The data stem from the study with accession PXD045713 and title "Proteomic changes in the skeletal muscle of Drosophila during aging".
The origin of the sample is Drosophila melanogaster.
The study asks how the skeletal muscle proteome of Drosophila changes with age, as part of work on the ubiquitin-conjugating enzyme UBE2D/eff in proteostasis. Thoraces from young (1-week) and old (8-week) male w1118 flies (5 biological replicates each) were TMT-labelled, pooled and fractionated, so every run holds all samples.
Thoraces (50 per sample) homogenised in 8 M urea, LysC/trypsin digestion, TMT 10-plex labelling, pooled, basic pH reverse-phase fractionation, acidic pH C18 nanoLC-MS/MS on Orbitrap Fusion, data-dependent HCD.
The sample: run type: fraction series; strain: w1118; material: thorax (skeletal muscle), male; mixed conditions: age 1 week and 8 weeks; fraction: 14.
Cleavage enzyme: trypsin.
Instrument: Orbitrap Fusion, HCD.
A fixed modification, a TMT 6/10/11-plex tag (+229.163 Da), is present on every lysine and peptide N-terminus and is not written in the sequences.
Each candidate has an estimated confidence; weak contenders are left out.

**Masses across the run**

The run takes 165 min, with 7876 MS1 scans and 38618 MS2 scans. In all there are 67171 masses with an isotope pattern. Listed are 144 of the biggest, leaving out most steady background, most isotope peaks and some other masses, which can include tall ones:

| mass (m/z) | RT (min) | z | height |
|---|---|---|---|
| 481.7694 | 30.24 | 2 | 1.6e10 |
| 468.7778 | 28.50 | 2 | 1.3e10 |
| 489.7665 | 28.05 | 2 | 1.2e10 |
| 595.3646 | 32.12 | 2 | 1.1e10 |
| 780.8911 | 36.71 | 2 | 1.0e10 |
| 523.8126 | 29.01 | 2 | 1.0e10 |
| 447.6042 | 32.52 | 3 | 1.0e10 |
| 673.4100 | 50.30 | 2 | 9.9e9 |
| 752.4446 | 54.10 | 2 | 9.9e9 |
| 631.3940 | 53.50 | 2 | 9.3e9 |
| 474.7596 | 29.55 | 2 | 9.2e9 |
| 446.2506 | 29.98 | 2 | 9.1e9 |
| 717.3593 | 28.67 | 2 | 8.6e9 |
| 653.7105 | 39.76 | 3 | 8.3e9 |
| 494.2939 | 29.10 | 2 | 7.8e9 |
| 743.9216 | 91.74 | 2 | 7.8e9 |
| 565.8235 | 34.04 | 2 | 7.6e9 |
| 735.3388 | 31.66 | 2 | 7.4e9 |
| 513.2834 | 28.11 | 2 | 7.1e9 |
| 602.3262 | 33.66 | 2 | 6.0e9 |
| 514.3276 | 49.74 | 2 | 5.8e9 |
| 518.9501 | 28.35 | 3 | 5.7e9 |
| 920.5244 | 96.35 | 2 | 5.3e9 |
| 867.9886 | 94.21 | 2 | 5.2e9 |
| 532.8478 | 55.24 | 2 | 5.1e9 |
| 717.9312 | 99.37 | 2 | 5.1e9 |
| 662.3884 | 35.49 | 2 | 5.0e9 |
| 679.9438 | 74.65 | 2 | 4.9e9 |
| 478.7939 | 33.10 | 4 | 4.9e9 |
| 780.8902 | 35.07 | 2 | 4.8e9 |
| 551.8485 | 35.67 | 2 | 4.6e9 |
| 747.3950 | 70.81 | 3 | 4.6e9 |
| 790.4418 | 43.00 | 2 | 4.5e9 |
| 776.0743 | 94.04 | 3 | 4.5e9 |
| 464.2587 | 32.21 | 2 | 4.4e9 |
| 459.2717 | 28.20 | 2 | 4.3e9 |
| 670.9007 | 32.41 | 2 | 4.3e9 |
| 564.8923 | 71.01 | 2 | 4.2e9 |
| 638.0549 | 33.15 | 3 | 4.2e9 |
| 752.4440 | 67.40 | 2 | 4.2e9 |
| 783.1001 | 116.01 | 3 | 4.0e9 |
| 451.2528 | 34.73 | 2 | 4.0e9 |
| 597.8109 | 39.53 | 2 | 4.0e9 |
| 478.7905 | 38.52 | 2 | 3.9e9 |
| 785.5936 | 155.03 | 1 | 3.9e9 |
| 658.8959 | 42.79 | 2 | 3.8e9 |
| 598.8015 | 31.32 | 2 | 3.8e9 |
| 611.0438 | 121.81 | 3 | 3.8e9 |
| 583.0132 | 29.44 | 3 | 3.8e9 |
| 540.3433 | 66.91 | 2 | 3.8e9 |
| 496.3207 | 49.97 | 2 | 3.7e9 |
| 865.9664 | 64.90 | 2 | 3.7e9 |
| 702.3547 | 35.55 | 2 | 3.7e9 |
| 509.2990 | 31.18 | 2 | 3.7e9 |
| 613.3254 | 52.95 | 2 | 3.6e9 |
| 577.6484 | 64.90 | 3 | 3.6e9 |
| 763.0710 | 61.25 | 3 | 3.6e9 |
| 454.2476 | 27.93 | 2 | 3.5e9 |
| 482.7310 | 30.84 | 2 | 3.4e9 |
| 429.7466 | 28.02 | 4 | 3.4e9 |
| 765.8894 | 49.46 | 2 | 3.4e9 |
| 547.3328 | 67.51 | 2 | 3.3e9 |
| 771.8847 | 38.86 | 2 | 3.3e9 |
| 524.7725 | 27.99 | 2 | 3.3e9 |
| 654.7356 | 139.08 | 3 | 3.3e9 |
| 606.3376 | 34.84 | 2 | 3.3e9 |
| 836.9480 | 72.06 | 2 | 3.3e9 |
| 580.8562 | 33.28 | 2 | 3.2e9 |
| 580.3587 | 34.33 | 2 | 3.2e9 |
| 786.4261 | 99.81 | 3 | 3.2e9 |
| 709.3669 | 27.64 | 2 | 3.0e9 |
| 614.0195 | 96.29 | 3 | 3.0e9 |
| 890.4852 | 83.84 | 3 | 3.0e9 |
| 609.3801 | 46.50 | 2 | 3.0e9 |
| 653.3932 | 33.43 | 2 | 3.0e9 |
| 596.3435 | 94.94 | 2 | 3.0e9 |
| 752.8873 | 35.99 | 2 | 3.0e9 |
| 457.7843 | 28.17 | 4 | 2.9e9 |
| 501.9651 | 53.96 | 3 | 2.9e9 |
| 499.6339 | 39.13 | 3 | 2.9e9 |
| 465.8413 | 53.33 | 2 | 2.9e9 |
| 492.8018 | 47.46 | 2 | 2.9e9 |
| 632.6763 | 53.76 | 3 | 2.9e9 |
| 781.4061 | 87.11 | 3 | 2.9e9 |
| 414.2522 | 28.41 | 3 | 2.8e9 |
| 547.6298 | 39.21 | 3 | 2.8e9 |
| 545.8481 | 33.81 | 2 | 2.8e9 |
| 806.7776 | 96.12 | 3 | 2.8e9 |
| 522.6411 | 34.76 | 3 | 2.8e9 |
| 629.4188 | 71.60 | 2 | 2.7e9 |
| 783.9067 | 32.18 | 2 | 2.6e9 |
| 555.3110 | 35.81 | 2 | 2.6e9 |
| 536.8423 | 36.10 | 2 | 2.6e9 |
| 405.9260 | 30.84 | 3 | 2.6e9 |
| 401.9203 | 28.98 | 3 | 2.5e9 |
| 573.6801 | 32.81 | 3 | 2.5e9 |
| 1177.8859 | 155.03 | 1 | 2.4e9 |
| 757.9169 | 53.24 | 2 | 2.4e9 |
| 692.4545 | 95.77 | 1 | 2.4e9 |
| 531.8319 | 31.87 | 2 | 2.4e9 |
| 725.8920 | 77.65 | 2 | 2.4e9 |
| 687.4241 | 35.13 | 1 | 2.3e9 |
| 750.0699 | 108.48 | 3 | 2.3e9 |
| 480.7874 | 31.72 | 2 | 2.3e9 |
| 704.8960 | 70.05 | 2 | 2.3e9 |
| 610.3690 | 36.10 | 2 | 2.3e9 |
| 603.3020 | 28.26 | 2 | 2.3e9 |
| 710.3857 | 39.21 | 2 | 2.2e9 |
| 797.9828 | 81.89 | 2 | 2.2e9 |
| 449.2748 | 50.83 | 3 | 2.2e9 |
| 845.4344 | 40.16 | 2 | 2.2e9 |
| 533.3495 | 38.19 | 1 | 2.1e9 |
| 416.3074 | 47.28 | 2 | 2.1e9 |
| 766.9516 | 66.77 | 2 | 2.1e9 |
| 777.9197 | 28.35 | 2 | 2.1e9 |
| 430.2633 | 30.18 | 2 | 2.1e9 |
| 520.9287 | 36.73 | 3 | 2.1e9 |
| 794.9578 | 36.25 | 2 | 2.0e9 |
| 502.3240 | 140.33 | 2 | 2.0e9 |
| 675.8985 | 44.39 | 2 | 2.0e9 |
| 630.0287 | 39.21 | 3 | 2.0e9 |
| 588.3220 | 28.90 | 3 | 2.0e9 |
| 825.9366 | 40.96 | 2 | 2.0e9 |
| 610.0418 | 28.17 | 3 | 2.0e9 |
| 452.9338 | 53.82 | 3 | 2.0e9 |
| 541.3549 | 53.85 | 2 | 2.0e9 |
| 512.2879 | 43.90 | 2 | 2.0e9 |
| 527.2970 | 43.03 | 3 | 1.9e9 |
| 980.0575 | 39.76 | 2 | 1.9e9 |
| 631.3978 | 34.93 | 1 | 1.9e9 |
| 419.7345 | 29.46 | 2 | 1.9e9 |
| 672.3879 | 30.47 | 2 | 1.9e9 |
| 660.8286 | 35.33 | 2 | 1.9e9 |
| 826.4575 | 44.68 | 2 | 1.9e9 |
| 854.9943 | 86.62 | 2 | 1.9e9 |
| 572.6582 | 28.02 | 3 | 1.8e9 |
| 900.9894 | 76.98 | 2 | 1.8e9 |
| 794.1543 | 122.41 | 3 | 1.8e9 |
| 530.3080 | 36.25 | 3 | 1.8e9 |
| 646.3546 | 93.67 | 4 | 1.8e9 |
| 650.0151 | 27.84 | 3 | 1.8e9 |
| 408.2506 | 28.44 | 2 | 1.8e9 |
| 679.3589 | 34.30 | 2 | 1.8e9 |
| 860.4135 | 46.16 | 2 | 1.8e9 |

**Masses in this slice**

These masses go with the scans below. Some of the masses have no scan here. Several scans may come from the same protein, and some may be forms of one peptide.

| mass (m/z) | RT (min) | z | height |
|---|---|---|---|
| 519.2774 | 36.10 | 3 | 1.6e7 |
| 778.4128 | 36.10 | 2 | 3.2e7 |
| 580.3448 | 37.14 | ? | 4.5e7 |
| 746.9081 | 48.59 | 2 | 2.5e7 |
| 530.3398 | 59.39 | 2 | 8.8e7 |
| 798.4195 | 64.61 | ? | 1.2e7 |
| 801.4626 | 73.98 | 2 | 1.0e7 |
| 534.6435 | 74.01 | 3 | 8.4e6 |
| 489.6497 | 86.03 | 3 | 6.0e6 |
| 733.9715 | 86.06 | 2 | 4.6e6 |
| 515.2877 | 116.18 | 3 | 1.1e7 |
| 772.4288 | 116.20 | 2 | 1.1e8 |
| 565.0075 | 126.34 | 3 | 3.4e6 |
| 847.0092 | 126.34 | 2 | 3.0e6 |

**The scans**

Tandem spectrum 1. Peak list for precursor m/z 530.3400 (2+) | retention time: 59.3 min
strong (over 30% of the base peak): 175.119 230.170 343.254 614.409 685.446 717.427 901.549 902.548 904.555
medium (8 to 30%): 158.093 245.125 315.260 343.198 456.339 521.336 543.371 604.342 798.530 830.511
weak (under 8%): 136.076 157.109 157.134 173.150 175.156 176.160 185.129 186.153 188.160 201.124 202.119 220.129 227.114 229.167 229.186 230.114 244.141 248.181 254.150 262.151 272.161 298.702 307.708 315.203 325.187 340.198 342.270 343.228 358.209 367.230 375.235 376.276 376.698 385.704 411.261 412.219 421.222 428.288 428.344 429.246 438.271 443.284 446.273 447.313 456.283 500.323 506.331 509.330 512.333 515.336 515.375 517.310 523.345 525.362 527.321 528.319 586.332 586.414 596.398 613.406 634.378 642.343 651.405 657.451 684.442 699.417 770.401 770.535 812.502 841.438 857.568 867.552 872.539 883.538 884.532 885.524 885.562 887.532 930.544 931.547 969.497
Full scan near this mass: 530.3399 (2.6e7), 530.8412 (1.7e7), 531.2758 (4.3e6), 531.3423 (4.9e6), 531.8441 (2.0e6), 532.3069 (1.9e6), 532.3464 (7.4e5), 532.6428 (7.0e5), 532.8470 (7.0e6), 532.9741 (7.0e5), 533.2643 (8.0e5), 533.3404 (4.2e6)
ID: LLSAAISR
Confidence: 99%
Source protein: ATPase H(+)-transporting accessory protein 2 (ATP6AP2, Q9VHG4)
Identified fragments:
y1-H2O 157.109
internal AI-CO 157.134
y1-NH3 158.093
y1 175.119
internal AI 185.129
internal LS 201.124
internal SAA 230.114
cleaved tag 230.170
y2-H2O 244.141
y2-NH3 245.125
internal LSA-H2O 254.150
y2 262.151
internal LSA 272.161
a1 315.260
internal LSAA 343.198
b1 343.254
y3-NH3 358.209
y3 375.235
a2 428.344
y4-NH3 429.246
y4 446.273
b2 456.339
a3 515.375
y5 517.310
prec-H2O++ 521.336
b3-H2O 525.362
b3 543.371
y6-H2O 586.332
a4 586.414
b4-H2O 596.398
y6 604.342
b4 614.409
a5 657.451
b5 685.446
y7-H2O 699.417
y7 717.427
a6 770.535
b6 798.530
a7 857.568
b7-H2O 867.552
b7 885.562

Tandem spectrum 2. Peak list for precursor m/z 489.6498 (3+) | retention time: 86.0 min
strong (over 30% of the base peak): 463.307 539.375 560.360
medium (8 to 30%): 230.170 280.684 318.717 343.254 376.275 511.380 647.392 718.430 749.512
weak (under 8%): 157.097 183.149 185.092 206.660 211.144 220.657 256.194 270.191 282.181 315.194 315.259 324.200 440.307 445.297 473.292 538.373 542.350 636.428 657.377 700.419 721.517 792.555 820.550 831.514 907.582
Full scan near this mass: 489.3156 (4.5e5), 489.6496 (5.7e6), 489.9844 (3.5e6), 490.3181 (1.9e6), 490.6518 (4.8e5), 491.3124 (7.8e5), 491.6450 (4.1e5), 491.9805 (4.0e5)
ID: LPVPIASPSK
Confidence: 99%
Source protein: Proton channel OtopLc (OtopLc, B7Z0W9)
Identified fragments:
internal SP-CO 157.097
internal PI-CO 183.149
internal SP 185.092
internal PI 211.144
cleaved tag 230.170
y3++ 280.684
internal PIA 282.181
y4-H2O++ 315.194
a1 315.259
y4++ 324.200
b1 343.254
y1 376.275
b2 440.307
y2-H2O 445.297
y2 463.307
a3 511.380
b3 539.375
y3-H2O 542.350
y3 560.360
b4 636.428
y4 647.392
y5-H2O 700.419
y5 718.430
a5 721.517
b5 749.512
a6 792.555
b6 820.550
y6 831.514
b7 907.582

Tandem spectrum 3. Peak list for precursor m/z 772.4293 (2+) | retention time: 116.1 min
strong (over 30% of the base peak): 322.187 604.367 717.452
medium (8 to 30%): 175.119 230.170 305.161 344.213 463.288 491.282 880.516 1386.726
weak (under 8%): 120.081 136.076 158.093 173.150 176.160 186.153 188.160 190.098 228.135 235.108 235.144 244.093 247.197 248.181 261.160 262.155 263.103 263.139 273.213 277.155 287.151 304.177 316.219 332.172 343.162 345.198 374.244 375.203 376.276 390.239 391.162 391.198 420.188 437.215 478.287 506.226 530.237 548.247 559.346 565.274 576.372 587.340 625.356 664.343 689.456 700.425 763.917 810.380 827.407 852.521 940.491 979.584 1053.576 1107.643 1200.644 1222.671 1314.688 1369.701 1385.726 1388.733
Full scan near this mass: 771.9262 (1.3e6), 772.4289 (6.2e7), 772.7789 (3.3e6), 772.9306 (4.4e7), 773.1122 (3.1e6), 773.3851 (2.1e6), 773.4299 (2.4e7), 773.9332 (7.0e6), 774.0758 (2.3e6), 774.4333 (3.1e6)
ID: NFLIYVQDFR
Confidence: 99%
Source protein: Rab GDP dissociation inhibitor (Gdi, Q9VLB7)
Identified fragments:
immonium F 120.081
immonium Y 136.076
y1-NH3 158.093
y1 175.119
internal VQ 228.135
cleaved tag 230.170
internal DF-CO 235.108
internal YV-CO 235.144
internal QD 244.093
internal FL 261.160
internal DF 263.103
internal YV 263.139
internal IY 277.155
y2-H2O 304.177
y2-NH3 305.161
a1 316.219
y2 322.187
internal VQD 343.162
b1 344.213
internal FLI 374.244
internal LIY 390.239
internal QDF 391.162
internal YVQ 391.198
y3-NH3 420.188
y3 437.215
a2 463.288
b2 491.282
internal YVQD 506.226
y4-NH3 548.247
y4 565.274
a3 576.372
b3-NH3 587.340
b3 604.367
y5 664.343
a4 689.456
b4-NH3 700.425
b4 717.452
prec-NH3++ 763.917
y6-NH3 810.380
y6 827.407
a5 852.521
b5 880.516
y7 940.491
b6 979.584
y8 1053.576
b7 1107.643
y9 1200.644
b8 1222.671

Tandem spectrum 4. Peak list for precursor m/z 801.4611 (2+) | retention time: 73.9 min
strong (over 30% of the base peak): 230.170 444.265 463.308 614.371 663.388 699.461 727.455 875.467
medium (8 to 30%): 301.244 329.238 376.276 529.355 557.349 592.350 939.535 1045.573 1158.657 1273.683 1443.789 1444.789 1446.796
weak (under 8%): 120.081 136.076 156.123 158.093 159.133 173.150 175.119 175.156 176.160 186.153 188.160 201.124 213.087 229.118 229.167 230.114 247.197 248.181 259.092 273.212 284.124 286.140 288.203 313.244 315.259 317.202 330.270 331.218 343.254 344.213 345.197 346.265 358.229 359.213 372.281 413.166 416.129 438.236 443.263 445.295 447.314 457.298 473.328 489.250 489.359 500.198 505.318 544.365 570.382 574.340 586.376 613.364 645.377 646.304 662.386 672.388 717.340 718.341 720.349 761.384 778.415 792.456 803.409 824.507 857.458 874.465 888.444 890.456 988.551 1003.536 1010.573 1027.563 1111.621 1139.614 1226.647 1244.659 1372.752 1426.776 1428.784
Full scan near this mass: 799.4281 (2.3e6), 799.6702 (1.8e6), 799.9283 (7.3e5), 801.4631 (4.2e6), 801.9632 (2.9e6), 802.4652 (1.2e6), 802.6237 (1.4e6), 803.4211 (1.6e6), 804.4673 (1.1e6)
ID: VDIGLPDAESK
Confidence: 99%
Source protein: GH08941p (qsm, Q7K3W4)
Identified fragments:
internal DI-CO 201.124
internal PD 213.087
internal DI 229.118
cleaved tag 230.170
internal PDA 284.124
internal DIG 286.140
a1 301.244
b1 329.238
y1 376.276
internal PDAE 413.166
y6++ 438.236
b2 444.265
y2-H2O 445.295
y2 463.308
internal PDAES 500.198
a3 529.355
b3 557.349
y3-H2O 574.340
a4 586.376
y3 592.350
b4 614.371
y4-H2O 645.377
y4 663.388
a5 699.461
b5 727.455
y5-NH3 761.384
y5 778.415
prec-H2O++ 792.456
b6 824.507
y6-H2O 857.458
y6 875.467
b7 939.535
y7 988.551
b8 1010.573
y8-H2O 1027.563
y8 1045.573
a9 1111.621
b9 1139.614
y9 1158.657
b10 1226.647
y10 1273.683

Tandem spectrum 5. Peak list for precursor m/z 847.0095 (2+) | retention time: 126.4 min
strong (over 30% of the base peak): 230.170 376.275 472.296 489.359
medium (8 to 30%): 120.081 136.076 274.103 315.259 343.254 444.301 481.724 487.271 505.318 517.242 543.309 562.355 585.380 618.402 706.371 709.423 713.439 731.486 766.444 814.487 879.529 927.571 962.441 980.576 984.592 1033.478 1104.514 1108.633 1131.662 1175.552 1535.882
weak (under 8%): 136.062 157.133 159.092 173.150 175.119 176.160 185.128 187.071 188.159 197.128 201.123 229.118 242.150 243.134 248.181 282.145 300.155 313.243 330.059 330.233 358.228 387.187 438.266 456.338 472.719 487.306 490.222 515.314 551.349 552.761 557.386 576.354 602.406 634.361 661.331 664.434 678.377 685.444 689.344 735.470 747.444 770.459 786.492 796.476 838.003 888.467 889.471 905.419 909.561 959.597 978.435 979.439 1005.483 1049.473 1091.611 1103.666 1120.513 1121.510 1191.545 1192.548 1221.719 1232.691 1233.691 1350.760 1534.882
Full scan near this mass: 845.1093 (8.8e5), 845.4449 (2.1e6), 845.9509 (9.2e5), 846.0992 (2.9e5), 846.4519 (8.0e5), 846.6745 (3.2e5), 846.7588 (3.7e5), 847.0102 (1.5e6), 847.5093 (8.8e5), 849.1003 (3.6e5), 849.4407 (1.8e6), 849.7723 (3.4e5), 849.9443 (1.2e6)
ID: LELQTLGFWK
Confidence: 99%
Source protein: Eukaryotic translation initiation factor 4E transporter (4E-T, Q8IH18)
Identified fragments:
immonium F 120.081
immonium W 159.092
cleaved tag 230.170
internal LQ 242.150
internal EL 243.134
a1 315.259
b1 343.254
y1 376.275
a2 444.301
b2 472.296
a3 557.386
y2 562.355
b3 585.380
a4 685.444
y3 709.423
b4 713.439
y4 766.444
a5 786.492
b5-H2O 796.476
b5 814.487
prec-H2O++ 838.003
y5 879.529
b6-H2O 909.561
b6 927.571
y6 980.576
b7 984.592
y7-NH3 1091.611
a8 1103.666
y7 1108.633
b8 1131.662
y8 1221.719
y9 1350.760

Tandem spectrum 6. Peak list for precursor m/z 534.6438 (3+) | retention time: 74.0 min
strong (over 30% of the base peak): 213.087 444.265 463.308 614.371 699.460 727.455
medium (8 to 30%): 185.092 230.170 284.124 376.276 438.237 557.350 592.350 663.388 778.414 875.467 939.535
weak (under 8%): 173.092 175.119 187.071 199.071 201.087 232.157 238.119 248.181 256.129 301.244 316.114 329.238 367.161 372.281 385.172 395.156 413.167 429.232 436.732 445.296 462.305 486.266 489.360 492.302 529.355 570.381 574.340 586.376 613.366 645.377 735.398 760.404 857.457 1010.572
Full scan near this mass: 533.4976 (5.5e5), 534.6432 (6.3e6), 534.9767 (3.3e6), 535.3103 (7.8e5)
The same neutral mass as scan 4, at another charge and at about the same time. Recurring here: scan 4's b8, y1, y2, y3, y4, y5, y6 and y6++.
ID: VDIGLPDAESK
Confidence: 99%
Source protein: GH08941p (qsm, Q7K3W4)
Identified fragments:
internal AE-CO 173.092
internal PD-CO 185.092
internal DA 187.071
internal AE 201.087
internal PD 213.087
cleaved tag 230.170
y2++ 232.157
internal PDA 284.124
a1 301.244
internal DAE 316.114
b1 329.238
y1 376.276
internal PDAE 413.167
y6-H2O++ 429.232
y6++ 438.237
b2 444.265
y2-H2O 445.296
y2 463.308
y7-NH3++ 486.266
a3 529.355
b3 557.350
y3-H2O 574.340
a4 586.376
y3 592.350
b4 614.371
y4-H2O 645.377
y4 663.388
a5 699.460
b5 727.455
y5-H2O 760.404
y5 778.414
y6-H2O 857.457
y6 875.467
b7 939.535
b8 1010.572

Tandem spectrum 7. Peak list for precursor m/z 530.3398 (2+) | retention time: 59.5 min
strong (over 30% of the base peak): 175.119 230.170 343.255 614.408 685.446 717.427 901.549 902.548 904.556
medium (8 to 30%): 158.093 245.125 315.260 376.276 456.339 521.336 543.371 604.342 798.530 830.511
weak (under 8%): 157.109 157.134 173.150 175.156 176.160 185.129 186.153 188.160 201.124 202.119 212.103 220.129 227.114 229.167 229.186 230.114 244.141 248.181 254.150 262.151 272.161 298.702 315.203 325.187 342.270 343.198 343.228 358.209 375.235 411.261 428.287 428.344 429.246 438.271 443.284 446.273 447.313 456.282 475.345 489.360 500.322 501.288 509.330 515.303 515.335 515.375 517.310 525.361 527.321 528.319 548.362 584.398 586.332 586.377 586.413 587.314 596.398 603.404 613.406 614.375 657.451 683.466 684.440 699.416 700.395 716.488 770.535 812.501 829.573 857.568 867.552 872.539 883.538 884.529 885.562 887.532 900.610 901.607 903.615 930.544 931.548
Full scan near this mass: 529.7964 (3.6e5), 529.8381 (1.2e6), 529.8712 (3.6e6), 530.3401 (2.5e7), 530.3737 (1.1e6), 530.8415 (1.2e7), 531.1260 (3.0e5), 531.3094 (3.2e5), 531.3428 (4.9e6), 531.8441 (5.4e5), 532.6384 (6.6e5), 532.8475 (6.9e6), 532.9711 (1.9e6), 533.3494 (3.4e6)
Same precursor as scan 1 and at about the same time. Shared peaks include that scan's b7, y1, y2, y3, y4, y5, y6 and y7.
ID: LLSAAISR
Confidence: 99%
Source protein: ATPase H(+)-transporting accessory protein 2 (ATP6AP2, Q9VHG4)
Identified fragments:
y1-H2O 157.109
internal AI-CO 157.134
y1-NH3 158.093
y1 175.119
internal AI 185.129
internal LS 201.124
internal SAA-H2O 212.103
internal SAA 230.114
cleaved tag 230.170
y2-H2O 244.141
y2-NH3 245.125
internal LSA-H2O 254.150
y2 262.151
internal LSA 272.161
a1 315.260
internal LSAA 343.198
b1 343.255
y3-NH3 358.209
y3 375.235
a2 428.344
y4-NH3 429.246
y4 446.273
b2 456.339
a3 515.375
y5 517.310
prec-H2O++ 521.336
b3-H2O 525.361
b3 543.371
y6-H2O 586.332
a4 586.413
y6-NH3 587.314
b4-H2O 596.398
y6 604.342
b4 614.408
a5 657.451
b5 685.446
y7-H2O 699.416
y7-NH3 700.395
y7 717.427
a6 770.535
b6 798.530
a7 857.568
b7-H2O 867.552
b7 885.562

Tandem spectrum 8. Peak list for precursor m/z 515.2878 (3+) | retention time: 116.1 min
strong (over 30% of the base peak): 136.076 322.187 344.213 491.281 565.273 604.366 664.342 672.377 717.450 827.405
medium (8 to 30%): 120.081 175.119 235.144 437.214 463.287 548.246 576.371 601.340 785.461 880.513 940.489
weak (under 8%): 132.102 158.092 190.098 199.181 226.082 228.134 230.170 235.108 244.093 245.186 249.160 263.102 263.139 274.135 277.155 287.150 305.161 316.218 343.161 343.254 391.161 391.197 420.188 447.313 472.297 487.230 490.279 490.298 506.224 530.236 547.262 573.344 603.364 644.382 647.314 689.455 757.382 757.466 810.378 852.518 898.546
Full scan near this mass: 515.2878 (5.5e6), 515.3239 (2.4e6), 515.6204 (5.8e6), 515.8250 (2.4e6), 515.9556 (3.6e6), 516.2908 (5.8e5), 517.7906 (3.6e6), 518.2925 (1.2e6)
Same neutral mass as scan 3, in a different charge state and at about the same time. Shared peaks include that scan's b5, y1, y2, y3, y4, y5, y6 and y7.
ID: NFLIYVQDFR
Confidence: 99%
Source protein: Rab GDP dissociation inhibitor (Gdi, Q9VLB7)
Identified fragments:
immonium F 120.081
immonium Y 136.076
y1-NH3 158.092
y1 175.119
internal VQ 228.134
cleaved tag 230.170
internal DF-CO 235.108
internal YV-CO 235.144
internal QD 244.093
internal IY-CO 249.160
internal DF 263.102
internal YV 263.139
y4-H2O++ 274.135
internal IY 277.155
y2-NH3 305.161
a1 316.218
y2 322.187
internal VQD 343.161
b1 344.213
internal QDF 391.161
internal YVQ 391.197
y3-NH3 420.188
y3 437.214
a2 463.287
b2 491.281
internal YVQD 506.224
y4-H2O 547.262
y4-NH3 548.246
y4 565.273
a3 576.371
b3 604.366
y5-NH3 647.314
y5 664.342
a4 689.455
b4 717.450
y6-NH3 810.378
y6 827.405
a5 852.518
b5 880.513
y7 940.489

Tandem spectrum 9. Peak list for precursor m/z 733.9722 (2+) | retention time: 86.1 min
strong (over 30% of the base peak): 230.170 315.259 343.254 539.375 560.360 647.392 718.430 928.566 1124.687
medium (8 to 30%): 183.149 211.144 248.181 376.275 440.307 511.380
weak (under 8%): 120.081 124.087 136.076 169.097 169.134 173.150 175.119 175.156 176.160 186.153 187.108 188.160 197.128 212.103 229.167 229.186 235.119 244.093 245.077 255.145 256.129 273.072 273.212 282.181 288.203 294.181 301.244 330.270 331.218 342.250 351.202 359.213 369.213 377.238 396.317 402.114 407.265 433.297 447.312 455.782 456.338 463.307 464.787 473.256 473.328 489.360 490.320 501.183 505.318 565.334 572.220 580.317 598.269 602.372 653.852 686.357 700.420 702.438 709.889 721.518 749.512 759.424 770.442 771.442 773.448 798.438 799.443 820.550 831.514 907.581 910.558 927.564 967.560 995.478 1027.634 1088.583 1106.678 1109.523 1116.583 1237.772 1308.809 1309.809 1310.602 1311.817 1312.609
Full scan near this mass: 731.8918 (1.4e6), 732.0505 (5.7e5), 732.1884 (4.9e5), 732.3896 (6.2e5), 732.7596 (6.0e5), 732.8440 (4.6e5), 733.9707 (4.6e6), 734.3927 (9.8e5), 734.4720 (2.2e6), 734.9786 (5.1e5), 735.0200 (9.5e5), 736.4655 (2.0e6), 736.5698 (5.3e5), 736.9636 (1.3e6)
Same neutral mass as scan 2, in a different charge state and at about the same time. The peaks in common include scan 2's b6, b7, y1, y2, y3, y4, y5 and y6.
ID: LPVPIASPSK
Confidence: 99%
Source protein: Proton channel OtopLc (OtopLc, B7Z0W9)
Identified fragments:
internal PV-CO 169.134
internal PI-CO 183.149
internal PV 197.128
internal PI 211.144
cleaved tag 230.170
internal ASP 256.129
internal PIA 282.181
internal PVP 294.181
a1 315.259
b1 343.254
y5-NH3++ 351.202
internal PIAS 369.213
y1 376.275
internal PVPI 407.265
b2 440.307
y7-H2O++ 455.782
y2 463.307
y7++ 464.787
y8-H2O++ 505.318
a3 511.380
b3 539.375
y3 560.360
internal PVPIAS 565.334
y4 647.392
y5-H2O 700.420
y5 718.430
a5 721.518
b5 749.512
b6 820.550
y6 831.514
b7 907.581
y7-H2O 910.558
y7 928.566
y8 1027.634
y9-H2O 1106.678
y9 1124.687

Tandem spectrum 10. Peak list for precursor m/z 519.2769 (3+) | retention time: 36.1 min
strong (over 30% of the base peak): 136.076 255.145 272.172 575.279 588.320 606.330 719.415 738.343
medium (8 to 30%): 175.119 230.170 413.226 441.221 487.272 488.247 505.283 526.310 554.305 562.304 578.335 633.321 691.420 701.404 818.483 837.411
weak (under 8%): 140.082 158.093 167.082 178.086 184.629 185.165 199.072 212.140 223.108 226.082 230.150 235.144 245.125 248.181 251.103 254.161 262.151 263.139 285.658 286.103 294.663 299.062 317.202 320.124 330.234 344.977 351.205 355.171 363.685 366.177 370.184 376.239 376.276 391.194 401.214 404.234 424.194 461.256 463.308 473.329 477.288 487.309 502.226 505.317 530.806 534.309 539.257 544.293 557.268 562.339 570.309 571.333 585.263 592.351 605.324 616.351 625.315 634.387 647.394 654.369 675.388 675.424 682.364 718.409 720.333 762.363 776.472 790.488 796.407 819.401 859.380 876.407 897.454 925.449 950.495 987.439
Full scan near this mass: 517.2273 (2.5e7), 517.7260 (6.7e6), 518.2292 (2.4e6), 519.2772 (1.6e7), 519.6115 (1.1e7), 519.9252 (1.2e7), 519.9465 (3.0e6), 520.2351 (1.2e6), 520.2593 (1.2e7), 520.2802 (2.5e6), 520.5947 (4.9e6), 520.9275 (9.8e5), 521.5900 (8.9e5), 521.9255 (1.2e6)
ID: SSTTLVYSSEPR
Confidence: 99%
Source protein: LIM and SH3 domain protein Lasp (Lasp, Q8I7C3)
Identified fragments:
immonium Y 136.076
y1-NH3 158.093
y1 175.119
internal YS-CO 223.108
cleaved tag 230.170
internal VY-CO 235.144
internal YS 251.103
y2-H2O 254.161
y2-NH3 255.145
internal VY 263.139
y2 272.172
b1 317.202
a2 376.239
y3 401.214
b2 404.234
a3 477.288
b3-H2O 487.272
y4 488.247
b3 505.283
y5-H2O 557.268
y5 575.279
a4 578.335
b4-H2O 588.320
b4 606.330
a5 691.420
b5-H2O 701.404
b5 719.415
y6-H2O 720.333
y6 738.343
a6 790.488
b6 818.483
y7-H2O 819.401
y7 837.411
y8 950.495

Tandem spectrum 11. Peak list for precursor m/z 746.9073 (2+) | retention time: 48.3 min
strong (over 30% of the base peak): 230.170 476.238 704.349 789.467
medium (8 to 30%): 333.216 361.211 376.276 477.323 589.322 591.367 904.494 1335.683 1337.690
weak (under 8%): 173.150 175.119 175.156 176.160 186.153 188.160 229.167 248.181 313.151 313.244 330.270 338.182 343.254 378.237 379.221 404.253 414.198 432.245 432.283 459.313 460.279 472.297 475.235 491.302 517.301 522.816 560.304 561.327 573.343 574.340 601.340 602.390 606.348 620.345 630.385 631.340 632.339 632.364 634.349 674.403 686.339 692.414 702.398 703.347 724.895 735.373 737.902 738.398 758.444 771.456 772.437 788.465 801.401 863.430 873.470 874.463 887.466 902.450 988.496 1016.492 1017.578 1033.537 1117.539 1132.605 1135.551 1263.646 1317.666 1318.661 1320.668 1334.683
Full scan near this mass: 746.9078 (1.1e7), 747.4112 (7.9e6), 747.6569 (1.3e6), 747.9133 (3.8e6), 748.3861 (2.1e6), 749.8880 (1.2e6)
ID: MDIDPTNTK
Confidence: 99%
Source protein: Actin-related protein 2 (Arp2, P45888)
Identified fragments:
cleaved tag 230.170
internal PTN 313.151
a1 333.216
b1 361.211
y1 376.276
internal PTNT 414.198
y2-H2O 459.313
b2 476.238
y2 477.323
a3 561.327
y3-NH3 574.340
b3 589.322
y3 591.367
y4-H2O 674.403
b4-H2O 686.339
y4 692.414
b4 704.349
prec-H2O++ 737.902
prec-NH3++ 738.398
y5-H2O 771.456
y5-NH3 772.437
y5 789.467
b5 801.401
y6-NH3 887.466
b6 902.450
y6 904.494
a7 988.496
b7 1016.492
y7 1017.578
b8 1117.539
y8 1132.605
Probably mixed in: MVGLQDEDK [z=2] - b2 460.279, y2 491.302, b3 517.301, y3 620.345, b4 630.385, y4 735.373, b5 758.444, y5 863.430, b6 873.470, y7 1033.537

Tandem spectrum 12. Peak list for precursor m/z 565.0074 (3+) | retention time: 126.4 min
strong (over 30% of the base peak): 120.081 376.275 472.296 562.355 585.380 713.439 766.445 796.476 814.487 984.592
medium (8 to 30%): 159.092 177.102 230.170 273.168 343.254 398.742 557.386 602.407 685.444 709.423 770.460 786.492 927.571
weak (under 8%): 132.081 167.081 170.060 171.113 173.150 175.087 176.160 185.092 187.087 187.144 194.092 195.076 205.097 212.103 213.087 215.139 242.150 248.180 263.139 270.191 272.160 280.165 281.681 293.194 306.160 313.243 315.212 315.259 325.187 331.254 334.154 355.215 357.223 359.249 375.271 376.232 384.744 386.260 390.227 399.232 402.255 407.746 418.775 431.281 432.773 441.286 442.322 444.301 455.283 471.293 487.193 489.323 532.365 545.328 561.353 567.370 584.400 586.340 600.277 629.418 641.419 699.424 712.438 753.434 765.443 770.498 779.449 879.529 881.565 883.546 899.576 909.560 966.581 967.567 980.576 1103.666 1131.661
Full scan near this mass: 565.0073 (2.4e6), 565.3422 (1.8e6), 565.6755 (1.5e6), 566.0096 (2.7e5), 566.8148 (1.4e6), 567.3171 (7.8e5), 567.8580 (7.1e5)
Same neutral mass as scan 5, at another charge and at about the same time. Recurring here: scan 5's b7, b8, y1, y2, y3, y4, y5 and y6.
ID: LELQTLGFWK
Confidence: 99%
Source protein: Eukaryotic translation initiation factor 4E transporter (4E-T, Q8IH18)
Identified fragments:
immonium F 120.081
immonium W 159.092
internal LG 171.113
internal GF-CO 177.102
internal TL-CO 187.144
internal GF 205.097
internal TL 215.139
cleaved tag 230.170
internal LQ 242.150
internal TLG 272.160
y2-NH3++ 273.168
y2++ 281.681
internal FW-CO 306.160
a1 315.259
internal FW 334.154
b1 343.254
y3++ 355.215
y1-NH3 359.249
y1 376.275
a2 444.301
b2 472.296
y2-NH3 545.328
a3 557.386
y2 562.355
b3-H2O 567.370
b3 585.380
a4 685.444
y3 709.423
b4 713.439
y4 766.445
a5 786.492
b5-H2O 796.476
b5 814.487
y5 879.529
a6 899.576
b6-H2O 909.560
b6 927.571
b7-H2O 966.581
b7-NH3 967.567
y6 980.576
b7 984.592
a8 1103.666
b8 1131.661

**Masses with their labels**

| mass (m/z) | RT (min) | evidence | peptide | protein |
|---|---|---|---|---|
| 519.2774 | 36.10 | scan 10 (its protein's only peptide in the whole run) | SSTTLVYSSEPR | Lasp (rests on one peptide) |
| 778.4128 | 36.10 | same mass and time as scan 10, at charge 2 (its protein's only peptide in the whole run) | SSTTLVYSSEPR | Lasp (rests on one peptide) |
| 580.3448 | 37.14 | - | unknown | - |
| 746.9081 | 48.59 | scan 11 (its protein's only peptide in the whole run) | MDIDPTNTK | Arp2 (rests on one peptide) |
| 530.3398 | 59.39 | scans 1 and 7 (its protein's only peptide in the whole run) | LLSAAISR | ATP6AP2 (rests on one peptide) |
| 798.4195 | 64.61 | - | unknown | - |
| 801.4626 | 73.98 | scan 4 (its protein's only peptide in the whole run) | VDIGLPDAESK | qsm (rests on one peptide) |
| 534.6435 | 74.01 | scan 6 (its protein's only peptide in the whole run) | VDIGLPDAESK | qsm (rests on one peptide) |
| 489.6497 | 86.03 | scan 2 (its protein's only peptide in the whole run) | LPVPIASPSK | OtopLc (rests on one peptide) |
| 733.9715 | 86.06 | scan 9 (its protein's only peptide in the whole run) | LPVPIASPSK | OtopLc (rests on one peptide) |
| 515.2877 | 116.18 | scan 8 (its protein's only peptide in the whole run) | NFLIYVQDFR | Gdi (rests on one peptide) |
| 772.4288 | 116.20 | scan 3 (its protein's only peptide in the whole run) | NFLIYVQDFR | Gdi (rests on one peptide) |
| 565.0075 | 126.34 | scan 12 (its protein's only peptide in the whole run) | LELQTLGFWK | 4E-T (rests on one peptide) |
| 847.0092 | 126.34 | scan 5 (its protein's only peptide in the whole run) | LELQTLGFWK | 4E-T (rests on one peptide) |